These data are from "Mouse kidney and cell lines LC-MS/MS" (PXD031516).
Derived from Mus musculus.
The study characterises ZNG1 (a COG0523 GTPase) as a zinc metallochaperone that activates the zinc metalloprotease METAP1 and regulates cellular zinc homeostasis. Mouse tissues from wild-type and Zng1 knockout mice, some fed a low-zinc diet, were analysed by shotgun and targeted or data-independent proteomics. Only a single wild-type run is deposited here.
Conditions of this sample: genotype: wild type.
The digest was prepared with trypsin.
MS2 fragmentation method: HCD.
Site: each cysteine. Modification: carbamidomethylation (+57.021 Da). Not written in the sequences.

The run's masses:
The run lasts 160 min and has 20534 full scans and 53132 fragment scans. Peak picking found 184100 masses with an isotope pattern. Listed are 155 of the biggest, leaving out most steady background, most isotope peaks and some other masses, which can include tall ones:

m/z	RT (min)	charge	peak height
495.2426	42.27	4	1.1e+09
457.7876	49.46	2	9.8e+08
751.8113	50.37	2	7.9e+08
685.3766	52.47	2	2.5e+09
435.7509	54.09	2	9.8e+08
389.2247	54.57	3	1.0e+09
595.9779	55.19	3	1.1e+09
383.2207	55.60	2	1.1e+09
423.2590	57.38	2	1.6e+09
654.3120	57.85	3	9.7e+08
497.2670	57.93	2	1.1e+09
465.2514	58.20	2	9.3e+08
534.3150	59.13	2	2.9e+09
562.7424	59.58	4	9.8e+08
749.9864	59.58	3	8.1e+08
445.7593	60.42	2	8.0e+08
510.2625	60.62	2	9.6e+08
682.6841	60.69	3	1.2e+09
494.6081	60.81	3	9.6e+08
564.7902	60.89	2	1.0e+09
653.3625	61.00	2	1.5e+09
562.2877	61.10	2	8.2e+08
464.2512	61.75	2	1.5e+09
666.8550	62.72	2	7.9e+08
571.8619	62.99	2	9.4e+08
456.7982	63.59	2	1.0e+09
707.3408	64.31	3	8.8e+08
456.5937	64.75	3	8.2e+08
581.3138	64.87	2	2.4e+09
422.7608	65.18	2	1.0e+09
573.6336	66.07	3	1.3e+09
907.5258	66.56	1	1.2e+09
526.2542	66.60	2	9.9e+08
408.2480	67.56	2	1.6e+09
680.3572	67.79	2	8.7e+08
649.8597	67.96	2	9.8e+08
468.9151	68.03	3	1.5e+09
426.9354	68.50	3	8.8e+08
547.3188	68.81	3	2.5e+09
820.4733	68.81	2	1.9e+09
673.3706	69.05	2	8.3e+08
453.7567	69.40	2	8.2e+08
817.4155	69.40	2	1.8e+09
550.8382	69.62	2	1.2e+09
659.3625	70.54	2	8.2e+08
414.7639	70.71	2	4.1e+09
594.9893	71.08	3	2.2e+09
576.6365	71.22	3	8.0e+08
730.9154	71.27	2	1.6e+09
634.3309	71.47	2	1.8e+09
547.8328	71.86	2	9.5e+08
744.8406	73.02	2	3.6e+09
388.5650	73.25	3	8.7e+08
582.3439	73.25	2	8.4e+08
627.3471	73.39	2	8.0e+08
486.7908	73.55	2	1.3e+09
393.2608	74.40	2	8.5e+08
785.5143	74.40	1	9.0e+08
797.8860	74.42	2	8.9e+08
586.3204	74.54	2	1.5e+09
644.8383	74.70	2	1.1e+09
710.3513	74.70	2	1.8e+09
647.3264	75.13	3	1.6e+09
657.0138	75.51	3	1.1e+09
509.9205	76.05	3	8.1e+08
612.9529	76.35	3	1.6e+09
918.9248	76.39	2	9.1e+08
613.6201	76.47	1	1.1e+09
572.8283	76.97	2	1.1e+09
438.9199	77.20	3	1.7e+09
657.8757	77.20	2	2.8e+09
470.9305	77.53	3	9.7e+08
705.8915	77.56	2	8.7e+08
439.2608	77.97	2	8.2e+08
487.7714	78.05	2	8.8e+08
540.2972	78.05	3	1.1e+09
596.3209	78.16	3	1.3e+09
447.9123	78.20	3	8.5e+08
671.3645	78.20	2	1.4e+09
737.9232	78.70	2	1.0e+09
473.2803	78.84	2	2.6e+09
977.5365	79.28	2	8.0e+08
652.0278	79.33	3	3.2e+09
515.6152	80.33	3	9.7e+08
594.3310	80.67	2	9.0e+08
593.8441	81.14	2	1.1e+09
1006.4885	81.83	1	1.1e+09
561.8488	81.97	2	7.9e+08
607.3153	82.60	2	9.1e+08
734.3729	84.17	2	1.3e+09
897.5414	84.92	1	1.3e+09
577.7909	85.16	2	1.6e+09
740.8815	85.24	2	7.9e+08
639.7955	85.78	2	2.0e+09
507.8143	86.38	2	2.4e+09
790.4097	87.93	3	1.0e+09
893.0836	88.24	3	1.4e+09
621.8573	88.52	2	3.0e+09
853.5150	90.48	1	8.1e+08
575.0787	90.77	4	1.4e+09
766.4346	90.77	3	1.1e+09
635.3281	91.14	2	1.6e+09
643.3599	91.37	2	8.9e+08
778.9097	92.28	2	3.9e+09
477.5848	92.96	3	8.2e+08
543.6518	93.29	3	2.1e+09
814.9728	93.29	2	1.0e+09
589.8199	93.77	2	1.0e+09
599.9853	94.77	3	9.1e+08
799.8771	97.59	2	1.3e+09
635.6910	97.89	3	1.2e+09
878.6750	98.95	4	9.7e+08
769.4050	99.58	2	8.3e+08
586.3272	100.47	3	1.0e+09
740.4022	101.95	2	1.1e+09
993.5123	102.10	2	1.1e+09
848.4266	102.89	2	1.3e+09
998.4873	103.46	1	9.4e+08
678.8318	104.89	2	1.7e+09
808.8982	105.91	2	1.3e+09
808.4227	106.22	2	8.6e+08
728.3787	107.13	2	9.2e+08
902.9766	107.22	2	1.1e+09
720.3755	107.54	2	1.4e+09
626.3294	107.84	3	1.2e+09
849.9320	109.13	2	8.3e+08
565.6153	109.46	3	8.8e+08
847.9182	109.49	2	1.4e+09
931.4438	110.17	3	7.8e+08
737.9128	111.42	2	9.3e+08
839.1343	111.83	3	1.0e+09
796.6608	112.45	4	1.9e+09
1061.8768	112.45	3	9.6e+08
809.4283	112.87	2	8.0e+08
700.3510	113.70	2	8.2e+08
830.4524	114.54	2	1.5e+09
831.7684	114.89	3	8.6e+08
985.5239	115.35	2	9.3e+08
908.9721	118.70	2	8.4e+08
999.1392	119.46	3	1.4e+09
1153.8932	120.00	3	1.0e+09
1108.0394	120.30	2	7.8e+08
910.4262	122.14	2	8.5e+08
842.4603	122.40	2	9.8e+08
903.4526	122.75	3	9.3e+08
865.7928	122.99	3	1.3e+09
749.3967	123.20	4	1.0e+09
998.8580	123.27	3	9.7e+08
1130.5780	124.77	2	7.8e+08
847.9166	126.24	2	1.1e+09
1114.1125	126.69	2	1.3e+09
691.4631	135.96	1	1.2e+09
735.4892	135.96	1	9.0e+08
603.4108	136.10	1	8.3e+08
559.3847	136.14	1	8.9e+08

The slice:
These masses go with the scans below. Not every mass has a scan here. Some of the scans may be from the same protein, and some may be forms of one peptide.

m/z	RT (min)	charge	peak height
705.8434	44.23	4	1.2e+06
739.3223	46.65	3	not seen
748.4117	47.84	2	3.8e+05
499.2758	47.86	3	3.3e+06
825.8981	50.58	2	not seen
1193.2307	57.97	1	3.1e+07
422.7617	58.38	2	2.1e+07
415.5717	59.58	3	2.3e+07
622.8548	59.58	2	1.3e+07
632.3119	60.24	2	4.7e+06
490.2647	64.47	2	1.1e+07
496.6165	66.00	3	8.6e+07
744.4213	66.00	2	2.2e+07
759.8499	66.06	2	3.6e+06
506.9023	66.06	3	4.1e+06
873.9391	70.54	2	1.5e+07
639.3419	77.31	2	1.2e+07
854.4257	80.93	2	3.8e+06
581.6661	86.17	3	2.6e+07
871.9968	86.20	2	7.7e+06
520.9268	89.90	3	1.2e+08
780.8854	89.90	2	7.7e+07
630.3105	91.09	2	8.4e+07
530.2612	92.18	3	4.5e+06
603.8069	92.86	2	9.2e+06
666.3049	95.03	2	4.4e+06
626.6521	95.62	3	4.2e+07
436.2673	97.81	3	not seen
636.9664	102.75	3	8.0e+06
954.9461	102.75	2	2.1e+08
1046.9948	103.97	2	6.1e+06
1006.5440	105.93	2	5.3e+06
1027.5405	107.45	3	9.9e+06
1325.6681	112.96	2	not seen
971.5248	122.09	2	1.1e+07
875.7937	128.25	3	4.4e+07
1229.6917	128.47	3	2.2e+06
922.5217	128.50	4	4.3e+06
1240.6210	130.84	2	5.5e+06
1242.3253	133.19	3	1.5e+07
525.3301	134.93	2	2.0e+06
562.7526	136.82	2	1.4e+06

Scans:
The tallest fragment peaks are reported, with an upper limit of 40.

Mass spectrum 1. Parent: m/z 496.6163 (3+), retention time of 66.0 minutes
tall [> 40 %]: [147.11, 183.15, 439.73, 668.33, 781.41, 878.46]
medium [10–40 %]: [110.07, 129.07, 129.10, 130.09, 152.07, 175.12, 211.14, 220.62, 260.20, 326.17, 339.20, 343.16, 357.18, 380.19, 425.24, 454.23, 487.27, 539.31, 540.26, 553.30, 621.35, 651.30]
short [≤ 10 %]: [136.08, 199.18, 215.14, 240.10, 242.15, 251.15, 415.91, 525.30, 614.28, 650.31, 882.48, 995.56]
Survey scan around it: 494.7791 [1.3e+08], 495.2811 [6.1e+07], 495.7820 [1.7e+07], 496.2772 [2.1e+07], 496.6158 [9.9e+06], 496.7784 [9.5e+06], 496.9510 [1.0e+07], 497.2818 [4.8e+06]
Leading candidate: LEHLITELVHQR [90%]
From: Cytoplasmic dynein 1 heavy chain 1 (Dync1h1, Q9JHU4)
Annotation:
| m/z | ion |
|---|---|
| 175.12 | y1 |
| 220.62 | y3++ |
| 539.31 | y4 |
| 882.48 | y7 |
| 995.56 | y8 |
| 415.91 | y10+++ |
| 380.19 | b3 |
| 215.14 | a2 |
| 110.07 | imm(H) |

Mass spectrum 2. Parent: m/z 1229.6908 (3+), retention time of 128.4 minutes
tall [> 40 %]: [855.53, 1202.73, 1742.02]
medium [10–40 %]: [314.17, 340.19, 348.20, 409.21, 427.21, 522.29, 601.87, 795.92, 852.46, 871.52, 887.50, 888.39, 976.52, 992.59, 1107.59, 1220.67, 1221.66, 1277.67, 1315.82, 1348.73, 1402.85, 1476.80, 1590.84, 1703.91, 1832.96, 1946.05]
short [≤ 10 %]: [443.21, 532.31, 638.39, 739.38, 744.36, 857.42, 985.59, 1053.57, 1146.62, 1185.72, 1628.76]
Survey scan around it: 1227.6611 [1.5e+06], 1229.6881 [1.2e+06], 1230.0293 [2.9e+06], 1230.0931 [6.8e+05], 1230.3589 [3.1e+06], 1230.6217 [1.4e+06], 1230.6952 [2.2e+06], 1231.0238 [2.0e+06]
Leading candidate: IAELEMGLLHLQQNIEIPEISLPIHPIITNVAK [99%]
From: Cytoplasmic dynein 1 heavy chain 1 (Dync1h1, Q9JHU4)
Annotation:
| m/z | ion |
|---|---|
| 532.31 | y5 |
| 855.53 | y8 |
| 992.59 | y9 |
| 1202.73 | y11 |
| 601.87 | y11++ |
| 1315.82 | y12 |
| 1402.85 | y13 |
| 1742.02 | y16 |
| 871.52 | y16++ |
| 314.17 | b3 |
| 744.36 | b7 |
| 1107.59 | b10 |
| 1220.67 | b11 |
| 1348.73 | b12 |
| 1476.80 | b13 |
| 1590.84 | b14 |
| 795.92 | b14++ |
| 1703.91 | b15 |
| 852.46 | b15++ |
| 1832.96 | b16 |
| 1946.05 | b17 |
| 1185.72 | y11-NH3 |
| 340.19 | int(EIP) |
| 348.20 | int(PIH) |
| 443.21 | int(AELE) |
| 638.39 | int(PIITNV) |

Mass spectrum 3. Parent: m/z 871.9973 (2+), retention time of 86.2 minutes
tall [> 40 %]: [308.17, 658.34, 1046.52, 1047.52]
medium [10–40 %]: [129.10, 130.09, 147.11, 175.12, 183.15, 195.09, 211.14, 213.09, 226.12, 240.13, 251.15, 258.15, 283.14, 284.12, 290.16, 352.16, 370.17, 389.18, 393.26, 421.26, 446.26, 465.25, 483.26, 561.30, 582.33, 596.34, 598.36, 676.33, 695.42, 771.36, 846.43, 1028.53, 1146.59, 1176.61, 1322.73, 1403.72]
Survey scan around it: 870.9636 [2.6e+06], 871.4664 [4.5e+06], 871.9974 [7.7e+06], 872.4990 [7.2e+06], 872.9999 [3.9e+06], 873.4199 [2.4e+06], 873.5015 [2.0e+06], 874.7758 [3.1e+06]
Leading candidate: HGLLPSETIAVVEHIK [90%]
From: Pyridoxal phosphate homeostasis protein (Plpbp, Q9Z2Y8)
Annotation:
| m/z | ion |
|---|---|
| 147.11 | y1 |
| 1322.73 | y12 |
| 195.09 | b2 |
| 308.17 | b3 |
| 421.26 | b4 |
| 129.10 | y1-H2O |
| 130.09 | y1-NH3 |
| 290.16 | b3-H2O |
| 393.26 | a4 |
| 465.25 | int(VVEH) |

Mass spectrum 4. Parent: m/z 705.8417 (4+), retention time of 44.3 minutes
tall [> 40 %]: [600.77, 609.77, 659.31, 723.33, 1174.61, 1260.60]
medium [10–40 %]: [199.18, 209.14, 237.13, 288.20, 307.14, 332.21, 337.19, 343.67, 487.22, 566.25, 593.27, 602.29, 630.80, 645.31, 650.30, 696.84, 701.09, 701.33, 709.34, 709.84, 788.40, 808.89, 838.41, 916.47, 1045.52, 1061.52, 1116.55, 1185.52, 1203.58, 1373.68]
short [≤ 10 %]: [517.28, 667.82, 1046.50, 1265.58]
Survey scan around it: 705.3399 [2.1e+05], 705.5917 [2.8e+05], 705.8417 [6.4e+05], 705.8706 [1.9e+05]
Leading candidate: RREEDSAETGSVQIGSAEQDRPLCK selected as M+2 [99%]
From: Death-inducer obliterator 1 (Dido1, Q8C9B9)
Annotation:
| m/z | ion |
|---|---|
| 307.14 | y2 |
| 517.28 | y4 |
| 337.19 | y5++ |
| 788.40 | y6 |
| 916.47 | y7 |
| 1045.52 | y8 |
| 1116.55 | y9 |
| 1203.58 | y10 |
| 602.29 | y10++ |
| 1260.60 | y11 |
| 630.80 | y11++ |
| 1373.68 | y12 |
| 343.67 | b5++ |
| 487.22 | b8++ |
| 566.25 | b10++ |
| 609.77 | b11++ |
| 659.31 | b12++ |
| 723.33 | b13++ |
| 600.77 | b11-H2O++ |
| 650.30 | b12-H2O++ |
| 701.09 | precursor-NH3++++ |
| 701.33 | precursor-NH3++++ isotope |

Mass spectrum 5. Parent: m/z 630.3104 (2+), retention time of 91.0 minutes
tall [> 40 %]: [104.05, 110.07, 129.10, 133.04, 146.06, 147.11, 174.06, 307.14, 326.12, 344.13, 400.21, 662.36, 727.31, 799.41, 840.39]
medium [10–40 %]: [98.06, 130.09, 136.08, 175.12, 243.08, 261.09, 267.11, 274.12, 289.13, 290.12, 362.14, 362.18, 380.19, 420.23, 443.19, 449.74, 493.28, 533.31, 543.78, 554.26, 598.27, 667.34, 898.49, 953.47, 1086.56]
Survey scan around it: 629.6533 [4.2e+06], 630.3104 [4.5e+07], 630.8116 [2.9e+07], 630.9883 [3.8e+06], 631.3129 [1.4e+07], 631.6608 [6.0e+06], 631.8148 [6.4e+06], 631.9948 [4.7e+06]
Leading candidate: (+42.01)-MSTVHEILCK [99%]
From: Annexin A2 (Anxa2, P07356)
Annotation:
| m/z | ion |
|---|---|
| 147.11 | y1 |
| 307.14 | y2 |
| 420.23 | y3 |
| 533.31 | y4 |
| 662.36 | y5 |
| 799.41 | y6 |
| 400.21 | y6++ |
| 898.49 | y7 |
| 449.74 | y7++ |
| 1086.56 | y9 |
| 543.78 | y9++ |
| 174.06 | b1 |
| 261.09 | b2 |
| 362.14 | b3 |
| 598.27 | b5 |
| 727.31 | b6 |
| 840.39 | b7 |
| 953.47 | b8 |
| 129.10 | y1-H2O |
| 130.09 | y1-NH3 |
| 289.13 | y2-H2O |
| 290.12 | y2-NH3 |
| 243.08 | b2-H2O |
| 344.13 | b3-H2O |
| 443.19 | b4-H2O |
| 146.06 | a1 |
| 267.11 | int(HE) |
| 274.12 | int(LC) |
| 362.18 | int(HEI-H2O) |
| 380.19 | int(HEI) |
| 493.28 | int(HEIL) |
| 104.05 | imm(M) |
| 110.07 | imm(H) |
| 133.04 | imm(C(cam)) |

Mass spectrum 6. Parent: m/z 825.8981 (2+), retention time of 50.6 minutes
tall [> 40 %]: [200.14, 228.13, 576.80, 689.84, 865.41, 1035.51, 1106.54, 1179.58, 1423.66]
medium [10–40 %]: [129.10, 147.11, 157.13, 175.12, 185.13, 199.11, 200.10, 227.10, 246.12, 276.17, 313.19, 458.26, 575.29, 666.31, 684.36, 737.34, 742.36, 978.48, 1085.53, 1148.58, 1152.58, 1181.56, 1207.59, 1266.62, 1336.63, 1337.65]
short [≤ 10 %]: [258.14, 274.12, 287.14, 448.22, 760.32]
Leading candidate: NLSETAGLQASSSETR [99%]
From: ATP synthase subunit C lysine N-methyltransferase (Atpsckmt, Q9D1Z3)
Annotation:
| m/z | ion |
|---|---|
| 175.12 | y1 |
| 276.17 | y2 |
| 666.31 | y6 |
| 737.34 | y7 |
| 865.41 | y8 |
| 978.48 | y9 |
| 1035.51 | y10 |
| 1106.54 | y11 |
| 1207.59 | y12 |
| 1336.63 | y13 |
| 1423.66 | y14 |
| 228.13 | b2 |
| 200.14 | a2 |
| 200.10 | int(QA) |
| 287.14 | int(QAS) |
| 313.19 | int(LQA) |

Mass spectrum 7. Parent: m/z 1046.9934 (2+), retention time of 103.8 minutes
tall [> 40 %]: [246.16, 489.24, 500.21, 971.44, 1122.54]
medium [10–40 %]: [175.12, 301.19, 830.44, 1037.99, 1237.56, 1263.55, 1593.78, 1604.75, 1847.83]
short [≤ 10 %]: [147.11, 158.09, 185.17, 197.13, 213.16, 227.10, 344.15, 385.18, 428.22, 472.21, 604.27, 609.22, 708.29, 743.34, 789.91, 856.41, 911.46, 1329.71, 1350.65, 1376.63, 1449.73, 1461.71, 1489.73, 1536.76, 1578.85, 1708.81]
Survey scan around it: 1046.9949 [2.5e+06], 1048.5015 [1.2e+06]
Leading candidate: (+27.99)-RAEDGSVIDYELIDQDAR [90%]
From: Annexin A2 (Anxa2, P07356)
Annotation:
| m/z | ion |
|---|---|
| 175.12 | y1 |
| 246.16 | y2 |
| 489.24 | y4 |
| 604.27 | y5 |
| 830.44 | y7 |
| 1122.54 | y9 |
| 1237.56 | y10 |
| 1350.65 | y11 |
| 1449.73 | y12 |
| 1536.76 | y13 |
| 1593.78 | y14 |
| 1708.81 | y15 |
| 385.18 | b3 |
| 500.21 | b4 |
| 743.34 | b7 |
| 856.41 | b8 |
| 971.44 | b9 |
| 1263.55 | b11 |
| 1376.63 | b12 |
| 1489.73 | b13 |
| 1604.75 | b14 |
| 1847.83 | b16 |
| 158.09 | y1-NH3 |
| 344.15 | y3-NH3 |
| 472.21 | y4-NH3 |
| 1461.71 | a13 |
| 1037.99 | precursor-H2O++ |
| 185.17 | int(VI-CO) |
| 213.16 | int(VI) |

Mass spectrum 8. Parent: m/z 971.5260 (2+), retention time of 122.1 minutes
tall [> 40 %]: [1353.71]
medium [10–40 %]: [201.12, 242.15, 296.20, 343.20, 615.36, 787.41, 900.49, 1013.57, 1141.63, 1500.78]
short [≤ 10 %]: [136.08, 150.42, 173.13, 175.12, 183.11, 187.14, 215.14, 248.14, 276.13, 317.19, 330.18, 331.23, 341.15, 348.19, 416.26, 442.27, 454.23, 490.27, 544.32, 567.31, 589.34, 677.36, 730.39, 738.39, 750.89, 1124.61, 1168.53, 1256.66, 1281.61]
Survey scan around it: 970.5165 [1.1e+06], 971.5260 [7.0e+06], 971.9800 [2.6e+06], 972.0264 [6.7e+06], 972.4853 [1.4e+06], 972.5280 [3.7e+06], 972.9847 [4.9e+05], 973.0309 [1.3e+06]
Leading candidate: VTLQFPDQLLGDAGAVAAR [99%]
From: 2-(3-amino-3-carboxypropyl)histidine synthase subunit 2 (Dph2, Q9CR25)
Annotation:
| m/z | ion |
|---|---|
| 175.12 | y1 |
| 317.19 | y3 |
| 416.26 | y4 |
| 544.32 | y6 |
| 615.36 | y7 |
| 730.39 | y8 |
| 787.41 | y9 |
| 900.49 | y10 |
| 1013.57 | y11 |
| 1141.63 | y12 |
| 1256.66 | y13 |
| 1353.71 | y14 |
| 677.36 | y14++ |
| 1500.78 | y15 |
| 750.89 | y15++ |
| 201.12 | b2 |
| 442.27 | b4 |
| 589.34 | b5 |
| 1124.61 | y12-NH3 |
| 183.11 | b2-H2O |
| 296.20 | b3-H2O |
| 173.13 | a2 |
| 187.14 | int(TL-CO) |
| 215.14 | int(TL) |
| 242.15 | int(LQ) |
| 248.14 | int(QF-CO) |
| 276.13 | int(QF) |
| 341.15 | int(PDQ) |
| 343.20 | int(TLQ) |
| 454.23 | int(PDQL) |
| 490.27 | int(TLQF) |
| 567.31 | int(PDQLL) |

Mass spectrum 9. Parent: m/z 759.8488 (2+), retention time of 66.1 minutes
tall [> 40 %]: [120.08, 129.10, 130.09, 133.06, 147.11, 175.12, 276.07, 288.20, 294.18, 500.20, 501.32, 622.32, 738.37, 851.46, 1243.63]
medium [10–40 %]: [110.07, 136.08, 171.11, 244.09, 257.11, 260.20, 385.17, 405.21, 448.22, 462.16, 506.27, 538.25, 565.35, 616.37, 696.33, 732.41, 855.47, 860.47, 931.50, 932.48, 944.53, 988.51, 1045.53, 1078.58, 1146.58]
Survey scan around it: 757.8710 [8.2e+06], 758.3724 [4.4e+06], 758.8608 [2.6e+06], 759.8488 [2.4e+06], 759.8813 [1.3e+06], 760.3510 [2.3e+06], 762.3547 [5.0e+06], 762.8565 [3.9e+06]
Leading candidate: DCPTGHLTVDEFK [99%]
From: Hippocalcin-like protein 1 (Hpcal1, P62748)
Annotation:
| m/z | ion |
|---|---|
| 147.11 | y1 |
| 294.18 | y2 |
| 538.25 | y4 |
| 738.37 | y6 |
| 851.46 | y7 |
| 988.51 | y8 |
| 1045.53 | y9 |
| 1146.58 | y10 |
| 1243.63 | y11 |
| 622.32 | y11++ |
| 276.07 | b2 |
| 129.10 | y1-H2O |
| 130.09 | y1-NH3 |
| 405.21 | y3-H2O |
| 506.27 | int(PTGHL) |
| 110.07 | imm(H) |
| 120.08 | imm(F) |

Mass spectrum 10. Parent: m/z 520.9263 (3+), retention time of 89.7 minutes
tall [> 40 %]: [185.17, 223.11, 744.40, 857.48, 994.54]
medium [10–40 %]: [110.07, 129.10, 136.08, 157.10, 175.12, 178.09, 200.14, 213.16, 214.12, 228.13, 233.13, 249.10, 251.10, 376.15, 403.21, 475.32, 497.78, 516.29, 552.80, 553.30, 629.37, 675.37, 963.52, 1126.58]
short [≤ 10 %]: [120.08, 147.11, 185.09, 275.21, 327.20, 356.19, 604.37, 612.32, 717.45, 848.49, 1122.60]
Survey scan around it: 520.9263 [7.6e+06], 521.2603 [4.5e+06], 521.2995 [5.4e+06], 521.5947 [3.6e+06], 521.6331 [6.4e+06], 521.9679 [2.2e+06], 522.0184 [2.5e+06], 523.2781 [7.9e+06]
Leading candidate: SYSPYDMLESIKK [99%]
From: Annexin A2 (Anxa2, P07356)
Annotation:
| m/z | ion |
|---|---|
| 147.11 | y1 |
| 275.21 | y2 |
| 475.32 | y4 |
| 604.37 | y5 |
| 717.45 | y6 |
| 848.49 | y7 |
| 963.52 | y8 |
| 1126.58 | y9 |
| 612.32 | y10++ |
| 251.10 | b2 |
| 129.10 | y1-H2O |
| 223.11 | a2 |
| 376.15 | int(PYD) |
| 136.08 | imm(Y) |
Another precursor seems to contribute: LVNLQHLDLLNNR [z=3] - y1 175.12, b2 213.16, b3 327.20, y3 403.21, y4 516.29, y5 629.37, y6 744.40, y7 857.48, y8 994.54, y9 1122.60

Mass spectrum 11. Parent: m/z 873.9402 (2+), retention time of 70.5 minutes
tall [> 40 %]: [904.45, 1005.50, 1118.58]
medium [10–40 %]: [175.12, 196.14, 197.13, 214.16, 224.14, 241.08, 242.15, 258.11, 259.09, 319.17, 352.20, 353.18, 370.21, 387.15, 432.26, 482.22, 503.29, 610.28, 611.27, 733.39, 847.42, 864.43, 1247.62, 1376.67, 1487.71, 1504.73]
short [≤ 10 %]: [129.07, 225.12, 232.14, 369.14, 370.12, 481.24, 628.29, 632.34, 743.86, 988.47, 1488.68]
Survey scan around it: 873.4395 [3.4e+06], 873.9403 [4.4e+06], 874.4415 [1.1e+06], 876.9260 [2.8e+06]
Leading candidate: QIQEEITGNTEALSGR selected as M+1 [90%]
From: Alpha-parvin (Parva, Q9EPC1)
Annotation:
| m/z | ion |
|---|---|
| 175.12 | y1 |
| 232.14 | y2 |
| 319.17 | y3 |
| 432.26 | y4 |
| 503.29 | y5 |
| 632.34 | y6 |
| 733.39 | y7 |
| 847.42 | y8 |
| 904.45 | y9 |
| 1005.50 | y10 |
| 1118.58 | y11 |
| 1247.62 | y12 |
| 1376.67 | y13 |
| 1504.73 | y14 |
| 242.15 | b2 |
| 370.21 | b3 |
| 628.29 | b5 |
| 988.47 | y10-NH3 |
| 1487.71 | y14-NH3 |
| 743.86 | y14-H2O++ |
| 224.14 | b2-H2O |
| 225.12 | b2-NH3 |
| 352.20 | b3-H2O |
| 353.18 | b3-NH3 |
| 481.24 | b4-H2O |
| 482.22 | b4-NH3 |
| 610.28 | b5-H2O |
| 611.27 | b5-NH3 |
| 214.16 | a2 |
| 864.43 | precursor-H2O++ |
| 241.08 | int(EE-H2O) |
| 258.11 | int(QE) |
| 259.09 | int(EE) |
| 369.14 | int(QEE-H2O) |
| 387.15 | int(QEE) |

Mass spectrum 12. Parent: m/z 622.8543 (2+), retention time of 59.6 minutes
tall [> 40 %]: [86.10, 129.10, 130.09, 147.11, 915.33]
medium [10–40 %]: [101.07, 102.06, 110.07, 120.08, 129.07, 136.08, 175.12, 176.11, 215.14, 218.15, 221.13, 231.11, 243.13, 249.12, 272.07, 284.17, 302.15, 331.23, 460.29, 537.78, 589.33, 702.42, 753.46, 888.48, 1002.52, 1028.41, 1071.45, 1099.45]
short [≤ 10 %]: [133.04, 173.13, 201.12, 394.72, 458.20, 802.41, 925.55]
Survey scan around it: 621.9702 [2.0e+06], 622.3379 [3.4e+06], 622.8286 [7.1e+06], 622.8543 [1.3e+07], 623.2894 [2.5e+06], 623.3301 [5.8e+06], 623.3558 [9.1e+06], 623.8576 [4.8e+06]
Leading candidate: FTATASLGVIHK [90%]
From: 26S proteasome non-ATPase regulatory subunit 1 (Psmd1, Q3TXS7)
Annotation:
| m/z | ion |
|---|---|
| 147.11 | y1 |
| 284.17 | y2 |
| 753.46 | y7 |
| 925.55 | y9 |
| 249.12 | b2 |
| 129.10 | y1-H2O |
| 130.09 | y1-NH3 |
| 231.11 | b2-H2O |
| 302.15 | b3-H2O |
| 221.13 | a2 |
| 173.13 | int(SL-CO) |
| 201.12 | int(SL) |
| 86.10 | imm(L/I) |
| 110.07 | imm(H) |
| 120.08 | imm(F) |

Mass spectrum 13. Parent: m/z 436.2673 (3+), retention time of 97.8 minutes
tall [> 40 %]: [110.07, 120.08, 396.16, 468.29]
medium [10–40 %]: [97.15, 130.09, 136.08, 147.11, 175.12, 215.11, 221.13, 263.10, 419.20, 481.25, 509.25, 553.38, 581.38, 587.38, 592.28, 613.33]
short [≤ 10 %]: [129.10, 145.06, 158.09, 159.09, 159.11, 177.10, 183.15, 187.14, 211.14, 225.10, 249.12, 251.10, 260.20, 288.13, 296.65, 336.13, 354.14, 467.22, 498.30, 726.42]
Leading candidate: (+27.99)-RILGLLDTHLK [85%]
From: Elongation factor 1-gamma (Eef1g, Q9D8N0)
Annotation:
| m/z | ion |
|---|---|
| 147.11 | y1 |
| 260.20 | y2 |
| 498.30 | y4 |
| 613.33 | y5 |
| 468.29 | b4 |
| 581.38 | b5 |
| 129.10 | y1-H2O |
| 130.09 | y1-NH3 |
| 553.38 | a5 |
| 336.13 | int(DTH-H2O) |
| 354.14 | int(DTH) |
| 467.22 | int(LDTH) |
| 110.07 | imm(H) |

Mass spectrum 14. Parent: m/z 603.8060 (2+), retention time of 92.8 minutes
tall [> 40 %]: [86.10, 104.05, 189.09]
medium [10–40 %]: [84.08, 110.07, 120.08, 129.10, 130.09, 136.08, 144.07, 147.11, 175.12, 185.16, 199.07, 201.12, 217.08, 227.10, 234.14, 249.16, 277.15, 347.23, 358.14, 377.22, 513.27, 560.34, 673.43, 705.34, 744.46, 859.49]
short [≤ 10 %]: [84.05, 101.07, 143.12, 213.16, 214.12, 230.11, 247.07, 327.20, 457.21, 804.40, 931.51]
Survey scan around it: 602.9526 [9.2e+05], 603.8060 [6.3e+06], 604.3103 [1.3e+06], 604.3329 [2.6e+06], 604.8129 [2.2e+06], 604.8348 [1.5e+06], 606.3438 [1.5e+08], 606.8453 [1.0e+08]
Leading candidate: DTMDAINVLSK [99%]
From: Pseudouridylate synthase 7 homolog (Pus7, Q91VU7)
Annotation:
| m/z | ion |
|---|---|
| 147.11 | y1 |
| 234.14 | y2 |
| 347.23 | y3 |
| 560.34 | y5 |
| 673.43 | y6 |
| 744.46 | y7 |
| 859.49 | y8 |
| 217.08 | b2 |
| 129.10 | y1-H2O |
| 130.09 | y1-NH3 |
| 199.07 | b2-H2O |
| 189.09 | a2 |
| 185.16 | int(VL-CO) |
| 201.12 | int(LS) |
| 213.16 | int(VL) |
| 214.12 | int(NV) |
| 247.07 | int(MD) |
| 327.20 | int(INV) |
| 84.08 | imm(K-NH3) |
| 86.10 | imm(L/I) |
| 104.05 | imm(M) |

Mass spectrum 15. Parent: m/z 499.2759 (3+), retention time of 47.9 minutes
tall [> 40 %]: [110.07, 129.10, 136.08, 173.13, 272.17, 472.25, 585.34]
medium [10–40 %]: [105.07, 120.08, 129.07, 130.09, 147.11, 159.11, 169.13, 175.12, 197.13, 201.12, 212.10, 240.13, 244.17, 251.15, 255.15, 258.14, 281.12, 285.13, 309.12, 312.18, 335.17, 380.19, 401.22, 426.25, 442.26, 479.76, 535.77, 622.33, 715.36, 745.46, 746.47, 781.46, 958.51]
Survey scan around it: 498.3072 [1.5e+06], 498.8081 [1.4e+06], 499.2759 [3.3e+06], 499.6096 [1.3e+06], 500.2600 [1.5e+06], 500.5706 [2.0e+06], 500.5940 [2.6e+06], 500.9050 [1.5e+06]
Leading candidate: SLEQKEPVLAEPR [99%]
From: MICAL-like protein 2 (Micall2, Q3TN34)
Annotation:
| m/z | ion |
|---|---|
| 175.12 | y1 |
| 272.17 | y2 |
| 401.22 | y3 |
| 472.25 | y4 |
| 585.34 | y5 |
| 781.46 | y7 |
| 201.12 | b2 |
| 715.36 | b6 |
| 255.15 | y2-NH3 |
| 173.13 | a2 |

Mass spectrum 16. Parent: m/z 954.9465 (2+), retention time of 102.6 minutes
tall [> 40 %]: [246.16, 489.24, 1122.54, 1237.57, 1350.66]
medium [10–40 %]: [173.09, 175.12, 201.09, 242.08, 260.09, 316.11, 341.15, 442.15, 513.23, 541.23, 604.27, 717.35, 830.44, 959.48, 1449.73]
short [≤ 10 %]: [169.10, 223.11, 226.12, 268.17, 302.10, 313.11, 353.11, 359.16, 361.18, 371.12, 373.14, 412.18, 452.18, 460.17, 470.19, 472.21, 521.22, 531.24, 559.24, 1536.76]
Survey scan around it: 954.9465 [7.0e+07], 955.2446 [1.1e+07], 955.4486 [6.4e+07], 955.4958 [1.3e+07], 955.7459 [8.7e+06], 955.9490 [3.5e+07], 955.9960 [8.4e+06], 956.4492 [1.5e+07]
Compared with scan 7, this peptide measures about 184.09 Da lighter. Recurring here: scan 7's y4, y5, y7, y9, y10, y11, y12 and y13. Moved by the same mass: scan 7's b3 to 201.09 (b2 here), b4 to 316.11 (b3 here), b7 to 559.24 (b6 here).
Leading candidate: AEDGSVIDYELIDQDAR [99%]
From: Annexin A2 (Anxa2, P07356)
Annotation:
| m/z | ion |
|---|---|
| 175.12 | y1 |
| 246.16 | y2 |
| 361.18 | y3 |
| 489.24 | y4 |
| 604.27 | y5 |
| 717.35 | y6 |
| 830.44 | y7 |
| 959.48 | y8 |
| 1122.54 | y9 |
| 1237.57 | y10 |
| 1350.66 | y11 |
| 1449.73 | y12 |
| 1536.76 | y13 |
| 201.09 | b2 |
| 316.11 | b3 |
| 373.14 | b4 |
| 460.17 | b5 |
| 559.24 | b6 |
| 472.21 | y4-NH3 |
| 442.15 | b5-H2O |
| 541.23 | b6-H2O |
| 173.09 | a2 |
| 531.24 | a6 |
| 242.08 | int(DGS-H2O) |
| 260.09 | int(DGS) |
| 302.10 | int(EDG) |
| 359.16 | int(DGSV) |
| 521.22 | int(IDYE) |

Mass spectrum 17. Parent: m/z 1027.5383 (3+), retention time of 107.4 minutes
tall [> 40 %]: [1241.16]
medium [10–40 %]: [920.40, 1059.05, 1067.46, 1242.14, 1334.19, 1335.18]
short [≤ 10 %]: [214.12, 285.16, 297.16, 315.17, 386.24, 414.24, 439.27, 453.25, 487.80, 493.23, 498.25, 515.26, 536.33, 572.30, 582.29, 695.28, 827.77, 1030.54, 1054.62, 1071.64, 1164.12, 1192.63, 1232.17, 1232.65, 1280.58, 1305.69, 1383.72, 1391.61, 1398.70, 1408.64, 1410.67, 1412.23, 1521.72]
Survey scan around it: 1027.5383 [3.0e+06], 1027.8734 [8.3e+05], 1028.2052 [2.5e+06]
Leading candidate: SGLGVGEPGPLGGSAAGESQMGLPPPPAALRPR [90%]
From: PDZ domain-containing protein GIPC1 (Gipc1, Q9Z0G0)
Annotation:
| m/z | ion |
|---|---|
| 439.27 | y8++ |
| 487.80 | y9++ |
| 1071.64 | y10 |
| 536.33 | y10++ |
| 1030.54 | y21++ |
| 1059.05 | y22++ |
| 1164.12 | y24++ |
| 1192.63 | y25++ |
| 1241.16 | y26++ |
| 1305.69 | y27++ |
| 1334.19 | y28++ |
| 1383.72 | y29++ |
| 1412.23 | y30++ |
| 315.17 | b4 |
| 414.24 | b5 |
| 1054.62 | y10-NH3 |
| 1232.65 | y26-NH3++ |
| 297.16 | b4-H2O |
| 453.25 | b6-H2O |
| 582.29 | b7-H2O |
| 386.24 | a5 |
| 214.12 | int(GVG) |

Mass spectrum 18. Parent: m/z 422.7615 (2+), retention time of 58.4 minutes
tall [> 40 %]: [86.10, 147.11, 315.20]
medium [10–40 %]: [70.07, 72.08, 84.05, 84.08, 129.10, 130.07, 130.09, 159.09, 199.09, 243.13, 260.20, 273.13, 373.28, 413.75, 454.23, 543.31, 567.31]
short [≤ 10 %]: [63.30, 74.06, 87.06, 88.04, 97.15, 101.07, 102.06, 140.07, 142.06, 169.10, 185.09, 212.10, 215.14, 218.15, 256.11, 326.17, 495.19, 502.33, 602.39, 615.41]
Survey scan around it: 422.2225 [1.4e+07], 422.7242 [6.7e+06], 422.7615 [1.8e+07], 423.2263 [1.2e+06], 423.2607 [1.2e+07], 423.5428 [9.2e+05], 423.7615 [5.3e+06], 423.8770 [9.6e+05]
Leading candidate: QTLEILK [95%]
From: Prefoldin subunit 3 (Vbp1, P61759) (or a close relative)
Annotation:
| m/z | ion |
|---|---|
| 147.11 | y1 |
| 260.20 | y2 |
| 373.28 | y3 |
| 502.33 | y4 |
| 615.41 | y5 |
| 129.10 | y1-H2O |
| 130.09 | y1-NH3 |
| 212.10 | b2-H2O |
| 326.17 | b3-NH3 |
| 454.23 | b4-H2O |
| 567.31 | b5-H2O |
| 101.07 | a1 |
| 315.20 | a3 |
| 413.75 | precursor-H2O++ |
| 215.14 | int(TL) |
| 243.13 | int(LE) |
| 74.06 | imm(T) |
| 84.05 | imm(E-H2O) |
| 84.08 | imm(K-NH3) |
| 86.10 | imm(L/I) |
| 102.06 | imm(E) |

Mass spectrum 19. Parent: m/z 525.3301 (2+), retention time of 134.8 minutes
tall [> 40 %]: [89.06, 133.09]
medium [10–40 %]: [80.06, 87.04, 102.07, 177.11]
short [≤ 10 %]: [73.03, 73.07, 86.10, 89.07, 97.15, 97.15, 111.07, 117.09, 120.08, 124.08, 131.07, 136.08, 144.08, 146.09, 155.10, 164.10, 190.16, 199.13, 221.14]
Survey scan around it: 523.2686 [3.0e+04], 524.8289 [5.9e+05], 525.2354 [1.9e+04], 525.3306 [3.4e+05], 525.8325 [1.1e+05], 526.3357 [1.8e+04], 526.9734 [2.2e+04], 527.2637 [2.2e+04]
Leading candidate: none found

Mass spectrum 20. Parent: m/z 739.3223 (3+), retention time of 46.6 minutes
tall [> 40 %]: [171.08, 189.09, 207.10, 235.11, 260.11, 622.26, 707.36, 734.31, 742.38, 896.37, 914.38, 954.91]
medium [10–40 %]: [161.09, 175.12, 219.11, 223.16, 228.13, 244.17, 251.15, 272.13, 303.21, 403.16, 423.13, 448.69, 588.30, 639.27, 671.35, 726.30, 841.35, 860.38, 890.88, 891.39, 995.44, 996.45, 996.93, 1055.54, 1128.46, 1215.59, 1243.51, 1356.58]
Leading candidate: VCNQHSSTVDDIESHAQTST [99%]
From: Isoform 2 of Cytoplasmic phosphatidylinositol transfer protein 1 (Pitpnc1, Q8K4R4-2)
Annotation:
| m/z | ion |
|---|---|
| 207.10 | y2 |
| 860.38 | y8 |
| 260.11 | b2 |
| 639.27 | b5 |
| 726.30 | b6 |
| 914.38 | b8 |
| 1128.46 | b10 |
| 1243.51 | b11 |
| 622.26 | b11++ |
| 1356.58 | b12 |
| 890.88 | b16++ |
| 954.91 | b17++ |
| 189.09 | y2-H2O |
| 896.37 | b8-H2O |
| 448.69 | b8-H2O++ |
| 995.44 | b9-H2O |
| 734.31 | b13-H2O++ |
| 996.93 | b18-NH3++ |
| 891.39 | b16++ isotope |

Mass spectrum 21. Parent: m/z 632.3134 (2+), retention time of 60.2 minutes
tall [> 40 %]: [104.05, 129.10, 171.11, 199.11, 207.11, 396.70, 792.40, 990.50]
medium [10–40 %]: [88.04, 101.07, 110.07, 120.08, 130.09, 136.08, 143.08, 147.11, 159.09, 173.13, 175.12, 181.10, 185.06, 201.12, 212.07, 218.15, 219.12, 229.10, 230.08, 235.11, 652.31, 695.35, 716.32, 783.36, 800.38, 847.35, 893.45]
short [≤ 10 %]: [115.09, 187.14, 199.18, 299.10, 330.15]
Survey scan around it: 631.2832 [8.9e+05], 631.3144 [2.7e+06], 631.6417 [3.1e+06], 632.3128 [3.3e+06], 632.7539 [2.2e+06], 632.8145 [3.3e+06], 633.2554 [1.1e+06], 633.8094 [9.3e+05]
Leading candidate: AAMPTPGSTAGFR [99%]
From: Conserved oligomeric Golgi complex subunit 5 (Cog5, Q8C0L8)
Annotation:
| m/z | ion |
|---|---|
| 175.12 | y1 |
| 695.35 | y7 |
| 792.40 | y8 |
| 396.70 | y8++ |
| 893.45 | y9 |
| 990.50 | y10 |
| 143.08 | b2 |
| 115.09 | a2 |
| 171.11 | int(PT-CO) |
| 181.10 | int(PT-H2O) |
| 199.11 | int(PT) |
| 229.10 | int(MP) |
| 104.05 | imm(M) |
| 120.08 | imm(F) |

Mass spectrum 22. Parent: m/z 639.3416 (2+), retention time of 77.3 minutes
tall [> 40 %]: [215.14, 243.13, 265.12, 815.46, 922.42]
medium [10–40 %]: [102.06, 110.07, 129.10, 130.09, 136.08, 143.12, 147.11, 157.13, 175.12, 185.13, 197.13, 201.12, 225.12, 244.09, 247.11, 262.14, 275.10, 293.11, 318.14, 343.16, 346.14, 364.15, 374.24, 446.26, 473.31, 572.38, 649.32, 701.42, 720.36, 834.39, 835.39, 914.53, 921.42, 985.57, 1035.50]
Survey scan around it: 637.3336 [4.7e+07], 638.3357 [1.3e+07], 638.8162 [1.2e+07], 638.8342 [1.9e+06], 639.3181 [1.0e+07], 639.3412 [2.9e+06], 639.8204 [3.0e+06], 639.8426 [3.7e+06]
Leading candidate: EYAVNEVVGGIK [99%]
From: Mortality factor 4-like protein 2 (Morf4l2, Q9R0Q4)
Annotation:
| m/z | ion |
|---|---|
| 147.11 | y1 |
| 374.24 | y4 |
| 473.31 | y5 |
| 572.38 | y6 |
| 701.42 | y7 |
| 815.46 | y8 |
| 914.53 | y9 |
| 985.57 | y10 |
| 293.11 | b2 |
| 364.15 | b3 |
| 129.10 | y1-H2O |
| 130.09 | y1-NH3 |
| 275.10 | b2-H2O |
| 346.14 | b3-H2O |
| 102.06 | a1 |
| 265.12 | a2 |
| 244.09 | int(NE) |
| 343.16 | int(VNE) |
| 136.08 | imm(Y) |

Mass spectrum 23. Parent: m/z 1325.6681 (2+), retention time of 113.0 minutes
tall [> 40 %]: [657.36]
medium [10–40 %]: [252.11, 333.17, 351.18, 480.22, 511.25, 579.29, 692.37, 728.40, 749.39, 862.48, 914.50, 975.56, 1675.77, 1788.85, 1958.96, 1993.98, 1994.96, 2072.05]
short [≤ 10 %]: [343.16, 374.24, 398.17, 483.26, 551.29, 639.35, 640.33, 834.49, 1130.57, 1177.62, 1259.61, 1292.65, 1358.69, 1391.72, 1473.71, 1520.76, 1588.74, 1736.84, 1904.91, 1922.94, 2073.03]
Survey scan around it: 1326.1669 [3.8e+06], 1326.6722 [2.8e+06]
Leading candidate: HNVEVLGILSDDVETDSVAPGENLK [99%]
From: Eukaryotic peptide chain release factor GTP-binding subunit ERF3A (Gspt1, Q8R050)
Annotation:
| m/z | ion |
|---|---|
| 374.24 | y3 |
| 657.36 | y6 |
| 728.40 | y7 |
| 914.50 | y9 |
| 1130.57 | y11 |
| 1259.61 | y12 |
| 1358.69 | y13 |
| 1473.71 | y14 |
| 1588.74 | y15 |
| 1675.77 | y16 |
| 1788.85 | y17 |
| 1958.96 | y19 |
| 2072.05 | y20 |
| 252.11 | b2 |
| 351.18 | b3 |
| 480.22 | b4 |
| 579.29 | b5 |
| 692.37 | b6 |
| 749.39 | b7 |
| 862.48 | b8 |
| 975.56 | b9 |
| 1177.62 | b11 |
| 1292.65 | b12 |
| 1391.72 | b13 |
| 1520.76 | b14 |
| 1736.84 | b16 |
| 1922.94 | b18 |
| 1993.98 | b19 |
| 639.35 | y6-H2O |
| 640.33 | y6-NH3 |
| 333.17 | b3-H2O |
| 1904.91 | b18-H2O |
| 2073.03 | b20-H2O |
| 551.29 | a5 |
| 834.49 | a8 |
| 343.16 | int(NVE) |
| 398.17 | int(PGEN) |
| 511.25 | int(PGENL) |

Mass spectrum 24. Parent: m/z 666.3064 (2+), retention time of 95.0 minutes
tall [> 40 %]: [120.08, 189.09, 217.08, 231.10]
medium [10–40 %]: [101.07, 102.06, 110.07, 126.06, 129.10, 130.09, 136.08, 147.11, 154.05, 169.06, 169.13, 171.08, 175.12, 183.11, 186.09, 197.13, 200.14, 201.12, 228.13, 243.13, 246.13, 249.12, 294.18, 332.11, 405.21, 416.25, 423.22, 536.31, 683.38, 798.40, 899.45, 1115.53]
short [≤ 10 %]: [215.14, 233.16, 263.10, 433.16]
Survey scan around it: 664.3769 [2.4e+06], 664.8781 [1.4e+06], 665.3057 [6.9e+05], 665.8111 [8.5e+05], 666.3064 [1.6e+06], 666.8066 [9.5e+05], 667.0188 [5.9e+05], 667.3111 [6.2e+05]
Leading candidate: SEDTTDFLEFK [99%]
From: HEAT repeat-containing protein 6 (Heatr6, Q6P1G0)
Annotation:
| m/z | ion |
|---|---|
| 147.11 | y1 |
| 294.18 | y2 |
| 423.22 | y3 |
| 536.31 | y4 |
| 683.38 | y5 |
| 798.40 | y6 |
| 899.45 | y7 |
| 1115.53 | y9 |
| 217.08 | b2 |
| 332.11 | b3 |
| 433.16 | b4 |
| 129.10 | y1-H2O |
| 130.09 | y1-NH3 |
| 405.21 | y3-H2O |
| 189.09 | a2 |
| 215.14 | int(LE-CO) |
| 243.13 | int(LE) |
| 263.10 | int(DF) |
| 102.06 | imm(E) |
| 120.08 | imm(F) |

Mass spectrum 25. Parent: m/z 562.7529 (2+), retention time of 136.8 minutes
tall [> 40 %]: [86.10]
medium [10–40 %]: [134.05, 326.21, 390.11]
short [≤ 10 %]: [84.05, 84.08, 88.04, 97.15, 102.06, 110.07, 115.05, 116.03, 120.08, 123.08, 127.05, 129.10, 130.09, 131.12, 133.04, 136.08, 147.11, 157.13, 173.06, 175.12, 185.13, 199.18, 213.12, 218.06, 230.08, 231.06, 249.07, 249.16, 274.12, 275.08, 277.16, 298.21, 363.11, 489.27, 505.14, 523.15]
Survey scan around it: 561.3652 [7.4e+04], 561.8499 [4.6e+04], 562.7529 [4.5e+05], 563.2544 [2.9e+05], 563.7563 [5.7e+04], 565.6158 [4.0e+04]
Leading candidate: (+27.99)-ALLYLCGGDD [85%]
From: Annexin A2 (Anxa2, P07356)
Annotation:
| m/z | ion |
|---|---|
| 134.05 | y1 |
| 249.07 | y2 |
| 363.11 | y4 |
| 523.15 | y5 |
| 213.12 | b2 |
| 326.21 | b3 |
| 489.27 | b4 |
| 116.03 | y1-H2O |
| 231.06 | y2-H2O |
| 505.14 | y5-H2O |
| 185.13 | a2 |
| 298.21 | a3 |
| 115.05 | int(GG) |
| 173.06 | int(GD) |
| 218.06 | int(CG) |
| 230.08 | int(GGD) |
| 249.16 | int(LY-CO) |
| 274.12 | int(LC) |
| 275.08 | int(CGG) |
| 277.16 | int(LY) |
| 390.11 | int(CGGD) |
| 86.10 | imm(L/I) |
| 88.04 | imm(D) |
| 133.04 | imm(C(cam)) |
| 136.08 | imm(Y) |

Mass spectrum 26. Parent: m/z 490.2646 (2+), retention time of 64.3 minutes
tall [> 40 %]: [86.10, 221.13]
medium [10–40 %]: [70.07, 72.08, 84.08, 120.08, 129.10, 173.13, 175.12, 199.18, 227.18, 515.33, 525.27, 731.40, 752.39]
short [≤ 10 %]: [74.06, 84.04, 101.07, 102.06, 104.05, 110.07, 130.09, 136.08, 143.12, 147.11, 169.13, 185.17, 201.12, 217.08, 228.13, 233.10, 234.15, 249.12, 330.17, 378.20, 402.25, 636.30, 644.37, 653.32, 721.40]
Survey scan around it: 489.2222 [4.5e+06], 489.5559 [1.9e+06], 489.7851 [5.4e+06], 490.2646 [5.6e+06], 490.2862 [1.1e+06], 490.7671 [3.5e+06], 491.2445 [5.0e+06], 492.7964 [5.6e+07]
Leading candidate: TFSEILNR [99%]
From: Cytoplasmic dynein 1 heavy chain 1 (Dync1h1, Q9JHU4)
Annotation:
| m/z | ion |
|---|---|
| 175.12 | y1 |
| 402.25 | y3 |
| 515.33 | y4 |
| 644.37 | y5 |
| 731.40 | y6 |
| 249.12 | b2 |
| 74.06 | a1 |
| 221.13 | a2 |
| 199.18 | int(IL-CO) |
| 217.08 | int(SE) |
| 227.18 | int(IL) |
| 228.13 | int(LN) |
| 330.17 | int(SEI) |
| 84.04 | imm(E-H2O) |
| 86.10 | imm(L/I) |
| 102.06 | imm(E) |
| 120.08 | imm(F) |

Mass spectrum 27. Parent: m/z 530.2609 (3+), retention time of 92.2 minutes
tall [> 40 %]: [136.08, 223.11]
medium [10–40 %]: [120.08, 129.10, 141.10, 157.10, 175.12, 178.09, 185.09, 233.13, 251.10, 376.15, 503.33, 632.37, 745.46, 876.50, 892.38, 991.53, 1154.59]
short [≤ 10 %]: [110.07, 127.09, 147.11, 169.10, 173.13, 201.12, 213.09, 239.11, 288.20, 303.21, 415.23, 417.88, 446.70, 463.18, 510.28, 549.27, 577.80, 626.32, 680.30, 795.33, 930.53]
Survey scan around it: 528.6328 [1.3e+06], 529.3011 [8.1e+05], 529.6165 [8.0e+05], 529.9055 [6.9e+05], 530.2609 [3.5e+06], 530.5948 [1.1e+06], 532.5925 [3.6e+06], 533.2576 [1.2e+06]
Relative to scan 10, this peptide measures about 28.00 Da heavier. Recurring here: scan 10's b2 and y1. Shifted by that mass: that scan's y4 to 503.33, y5 to 632.37, y6 to 745.46, y7 to 876.50, y8 to 991.53.
Leading candidate: SYSPYDMLES(+27.99)IKK [80%]; else SYSPYDMLESIK(+27.99)K [10%]
From: Annexin A2 (Anxa2, P07356)
Annotation, taking the likeliest candidate:
| m/z | ion |
|---|---|
| 147.11 | y1 |
| 503.33 | y4 |
| 632.37 | y5 |
| 745.46 | y6 |
| 876.50 | y7 |
| 991.53 | y8 |
| 1154.59 | y9 |
| 577.80 | y9++ |
| 626.32 | y10++ |
| 417.88 | y10+++ |
| 251.10 | b2 |
| 129.10 | y1-H2O |
| 223.11 | a2 |
| 157.10 | int(SP-CO) |
| 185.09 | int(SP) |
| 136.08 | imm(Y) |

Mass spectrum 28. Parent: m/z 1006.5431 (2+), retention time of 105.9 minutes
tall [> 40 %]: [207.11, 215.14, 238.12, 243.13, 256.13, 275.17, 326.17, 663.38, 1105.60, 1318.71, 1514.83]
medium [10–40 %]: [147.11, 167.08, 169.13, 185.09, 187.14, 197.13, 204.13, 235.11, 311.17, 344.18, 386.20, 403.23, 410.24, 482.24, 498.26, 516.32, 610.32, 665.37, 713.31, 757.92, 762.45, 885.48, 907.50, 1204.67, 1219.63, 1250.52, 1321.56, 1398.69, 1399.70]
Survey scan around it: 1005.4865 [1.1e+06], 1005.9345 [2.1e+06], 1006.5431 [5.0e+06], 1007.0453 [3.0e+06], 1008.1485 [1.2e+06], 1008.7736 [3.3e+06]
Leading candidate: LEPSAPVNVGNTAVFLQAGK [99%]
From: MICAL-like protein 2 (Micall2, Q3TN34)
Annotation:
| m/z | ion |
|---|---|
| 147.11 | y1 |
| 204.13 | y2 |
| 275.17 | y3 |
| 403.23 | y4 |
| 516.32 | y5 |
| 663.38 | y6 |
| 762.45 | y7 |
| 1105.60 | y11 |
| 1204.67 | y12 |
| 1318.71 | y13 |
| 1514.83 | y15 |
| 757.92 | y15++ |
| 885.48 | y18++ |
| 243.13 | b2 |
| 498.26 | b5 |
| 386.20 | y4-NH3 |
| 215.14 | a2 |
| 167.08 | int(PS-H2O) |
| 169.13 | int(PV-CO) |
| 185.09 | int(PS) |
| 197.13 | int(PV) |
| 238.12 | int(PSA-H2O) |
| 256.13 | int(PSA) |
| 311.17 | int(PVN) |
| 410.24 | int(PVNV) |

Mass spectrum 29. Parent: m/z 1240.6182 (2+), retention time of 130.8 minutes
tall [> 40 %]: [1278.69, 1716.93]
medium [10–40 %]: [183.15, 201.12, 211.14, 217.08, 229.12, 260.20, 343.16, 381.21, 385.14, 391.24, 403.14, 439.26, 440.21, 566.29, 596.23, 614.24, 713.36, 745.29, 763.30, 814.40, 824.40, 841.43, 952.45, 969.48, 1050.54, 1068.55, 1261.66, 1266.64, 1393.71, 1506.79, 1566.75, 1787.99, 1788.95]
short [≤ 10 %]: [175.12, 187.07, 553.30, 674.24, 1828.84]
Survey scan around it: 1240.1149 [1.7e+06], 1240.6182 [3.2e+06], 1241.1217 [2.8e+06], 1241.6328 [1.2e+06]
Leading candidate: GEDTMSAAPLLDPIVQQFGQFSK selected as M+1 [99%]
From: Death-inducer obliterator 1 (Dido1, Q8C9B9)
Annotation:
| m/z | ion |
|---|---|
| 381.21 | y3 |
| 566.29 | y5 |
| 713.36 | y6 |
| 841.43 | y7 |
| 969.48 | y8 |
| 1068.55 | y9 |
| 1278.69 | y11 |
| 1393.71 | y12 |
| 1506.79 | y13 |
| 1716.93 | y15 |
| 1787.99 | y16 |
| 187.07 | b2 |
| 403.14 | b4 |
| 763.30 | b8 |
| 824.40 | y7-NH3 |
| 952.45 | y8-NH3 |
| 1050.54 | y9-H2O |
| 1261.66 | y11-NH3 |
| 385.14 | b4-H2O |
| 674.24 | b7-H2O |
| 745.29 | b8-H2O |
| 183.15 | int(PL-CO) |
| 201.12 | int(LD-CO) |
| 211.14 | int(PL) |
| 217.08 | int(DT) |
| 229.12 | int(LD) |
| 439.26 | int(PLLD) |

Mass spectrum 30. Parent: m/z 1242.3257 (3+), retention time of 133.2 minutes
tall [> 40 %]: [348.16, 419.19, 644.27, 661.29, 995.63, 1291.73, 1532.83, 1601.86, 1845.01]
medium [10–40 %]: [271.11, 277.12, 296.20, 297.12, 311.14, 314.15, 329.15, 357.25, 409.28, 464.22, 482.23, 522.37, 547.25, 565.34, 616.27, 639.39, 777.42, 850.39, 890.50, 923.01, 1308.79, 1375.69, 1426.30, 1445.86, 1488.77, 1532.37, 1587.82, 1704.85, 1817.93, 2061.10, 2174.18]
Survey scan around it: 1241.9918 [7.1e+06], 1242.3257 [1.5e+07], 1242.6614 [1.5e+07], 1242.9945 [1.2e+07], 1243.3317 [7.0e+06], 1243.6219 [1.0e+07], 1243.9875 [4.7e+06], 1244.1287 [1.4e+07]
Leading candidate: AFEAQNPDPTAPVVLLSEPACAHALEPLAMLLLPK selected as M+1 [90%]
From: 2-(3-amino-3-carboxypropyl)histidine synthase subunit 2 (Dph2, Q9CR25)
Annotation:
| m/z | ion |
|---|---|
| 357.25 | y3 |
| 995.63 | y9 |
| 1308.79 | y12 |
| 1445.86 | y13 |
| 1845.01 | y17 |
| 923.01 | y17++ |
| 2061.10 | y19 |
| 2174.18 | y20 |
| 1291.73 | y24++ |
| 1426.30 | y27++ |
| 348.16 | b3 |
| 419.19 | b4 |
| 547.25 | b5 |
| 661.29 | b6 |
| 644.27 | b6-NH3 |
| 277.12 | int(FE) |
| 296.20 | int(PVV) |
| 311.14 | int(EAQ-H2O) |
| 314.15 | int(AQN) |
| 329.15 | int(EAQ) |
| 409.28 | int(PVVL) |
| 482.23 | int(PDPTA) |
| 522.37 | int(PVVLL) |
| 565.34 | int(PTAPVV) |
| 639.39 | int(PLAMLL) |

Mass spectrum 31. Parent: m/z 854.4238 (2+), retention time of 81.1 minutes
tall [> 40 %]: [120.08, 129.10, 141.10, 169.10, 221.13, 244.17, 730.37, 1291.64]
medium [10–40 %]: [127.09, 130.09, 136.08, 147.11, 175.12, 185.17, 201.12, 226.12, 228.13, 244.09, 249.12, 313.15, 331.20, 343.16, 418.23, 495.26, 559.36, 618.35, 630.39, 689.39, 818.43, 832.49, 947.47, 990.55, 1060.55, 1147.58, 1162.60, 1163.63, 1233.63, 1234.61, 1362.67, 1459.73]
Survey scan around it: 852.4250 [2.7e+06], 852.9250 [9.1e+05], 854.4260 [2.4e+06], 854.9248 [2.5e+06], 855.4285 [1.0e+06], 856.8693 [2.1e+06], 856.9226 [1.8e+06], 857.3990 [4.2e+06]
Leading candidate: TFPAGSSLEEASLSSPK [99%]
From: HEAT repeat-containing protein 6 (Heatr6, Q6P1G0)
Annotation:
| m/z | ion |
|---|---|
| 147.11 | y1 |
| 244.17 | y2 |
| 331.20 | y3 |
| 418.23 | y4 |
| 618.35 | y6 |
| 689.39 | y7 |
| 818.43 | y8 |
| 947.47 | y9 |
| 1060.55 | y10 |
| 1147.58 | y11 |
| 1234.61 | y12 |
| 1291.64 | y13 |
| 1362.67 | y14 |
| 1459.73 | y15 |
| 730.37 | y15++ |
| 249.12 | b2 |
| 129.10 | y1-H2O |
| 130.09 | y1-NH3 |
| 221.13 | a2 |
| 141.10 | int(PA-CO) |
| 169.10 | int(PA) |
| 201.12 | int(SL) |
| 226.12 | int(PAG) |
| 313.15 | int(PAGS) |
| 120.08 | imm(F) |

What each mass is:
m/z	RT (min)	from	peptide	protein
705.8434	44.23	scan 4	RREEDSAETGSVQIGSAEQDRPLCK selected as M+2	Dido1
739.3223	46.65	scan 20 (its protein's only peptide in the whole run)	VCNQHSSTVDDIESHAQTST	Pitpnc1 (rests on one peptide)
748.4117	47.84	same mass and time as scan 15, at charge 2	SLEQKEPVLAEPR	Micall2
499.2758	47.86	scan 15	SLEQKEPVLAEPR	Micall2
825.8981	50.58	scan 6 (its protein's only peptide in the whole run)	NLSETAGLQASSSETR	Atpsckmt (rests on one peptide)
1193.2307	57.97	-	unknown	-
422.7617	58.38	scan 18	QTLEILK	Vbp1 (or a close relative)
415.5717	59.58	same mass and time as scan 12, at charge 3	FTATASLGVIHK	Psmd1
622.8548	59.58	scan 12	FTATASLGVIHK	Psmd1
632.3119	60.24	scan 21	AAMPTPGSTAGFR	Cog5
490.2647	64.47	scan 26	TFSEILNR	Dync1h1
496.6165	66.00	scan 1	LEHLITELVHQR	Dync1h1
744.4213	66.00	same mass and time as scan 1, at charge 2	LEHLITELVHQR	Dync1h1
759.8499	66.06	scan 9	DCPTGHLTVDEFK	Hpcal1
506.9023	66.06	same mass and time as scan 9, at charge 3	DCPTGHLTVDEFK	Hpcal1
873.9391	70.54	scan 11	QIQEEITGNTEALSGR selected as M+1	Parva
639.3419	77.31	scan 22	EYAVNEVVGGIK	Morf4l2
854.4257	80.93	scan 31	TFPAGSSLEEASLSSPK	Heatr6
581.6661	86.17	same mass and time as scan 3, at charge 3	HGLLPSETIAVVEHIK	Plpbp
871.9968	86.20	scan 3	HGLLPSETIAVVEHIK	Plpbp
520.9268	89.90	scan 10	SYSPYDMLESIKK	Anxa2
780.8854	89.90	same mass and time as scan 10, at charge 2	SYSPYDMLESIKK	Anxa2
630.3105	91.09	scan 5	(+42.01)-MSTVHEILCK	Anxa2
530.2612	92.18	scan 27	SYSPYDMLES(+27.99)IKK (site uncertain)	Anxa2
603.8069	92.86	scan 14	DTMDAINVLSK	Pus7
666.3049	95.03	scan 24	SEDTTDFLEFK	Heatr6
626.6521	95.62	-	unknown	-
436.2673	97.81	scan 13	(+27.99)-RILGLLDTHLK	Eef1g
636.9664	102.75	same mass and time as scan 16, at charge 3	AEDGSVIDYELIDQDAR	Anxa2
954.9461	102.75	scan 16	AEDGSVIDYELIDQDAR	Anxa2
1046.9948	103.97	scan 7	(+27.99)-RAEDGSVIDYELIDQDAR	Anxa2
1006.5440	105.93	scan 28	LEPSAPVNVGNTAVFLQAGK	Micall2
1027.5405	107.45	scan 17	SGLGVGEPGPLGGSAAGESQMGLPPPPAALRPR	Gipc1
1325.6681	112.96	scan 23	HNVEVLGILSDDVETDSVAPGENLK	Gspt1
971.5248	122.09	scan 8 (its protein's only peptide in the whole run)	VTLQFPDQLLGDAGAVAAR	Dph2 (rests on one peptide)
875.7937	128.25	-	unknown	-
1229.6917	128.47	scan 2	IAELEMGLLHLQQNIEIPEISLPIHPIITNVAK	Dync1h1
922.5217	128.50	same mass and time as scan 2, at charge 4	IAELEMGLLHLQQNIEIPEISLPIHPIITNVAK	Dync1h1
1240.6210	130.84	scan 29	GEDTMSAAPLLDPIVQQFGQFSK selected as M+1	Dido1
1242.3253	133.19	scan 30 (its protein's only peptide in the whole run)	AFEAQNPDPTAPVVLLSEPACAHALEPLAMLLLPK selected as M+1	Dph2 (rests on one peptide)
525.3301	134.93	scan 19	unknown	-
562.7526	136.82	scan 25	(+27.99)-ALLYLCGGDD	Anxa2

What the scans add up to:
- Scans 1, 2 and 26: 3 peptides of Cytoplasmic dynein 1 heavy chain 1 (Dync1h1, Q9JHU4). These scans cover residues 184-216, 871-878 and 1806-1817 of its 4644 residues.
- Scans 4 and 29: 2 peptides of Death-inducer obliterator 1 (Dido1, Q8C9B9). These scans cover residues 189-213 and 1345-1367 of its 2256 residues.
- Scans 5, 7, 10, 16, 25 and 27: 5 peptides of Annexin A2 (Anxa2, P07356). These scans cover residues 1-10, 179-196, 234-246 and 330-339 of its 339 residues.
- Scans 8 and 30: 2 peptides of 2-(3-amino-3-carboxypropyl)histidine synthase subunit 2 (Dph2, Q9CR25). These scans cover residues 50-68 and 137-171 of its 489 residues.
- Scans 15 and 28: 2 peptides of MICAL-like protein 2 (Micall2, Q3TN34). These scans cover residues 634-653 and 712-724 of its 1009 residues.
- Scans 24 and 31: 2 peptides of HEAT repeat-containing protein 6 (Heatr6, Q6P1G0). These scans cover residues 632-648 and 1056-1066 of its 1184 residues.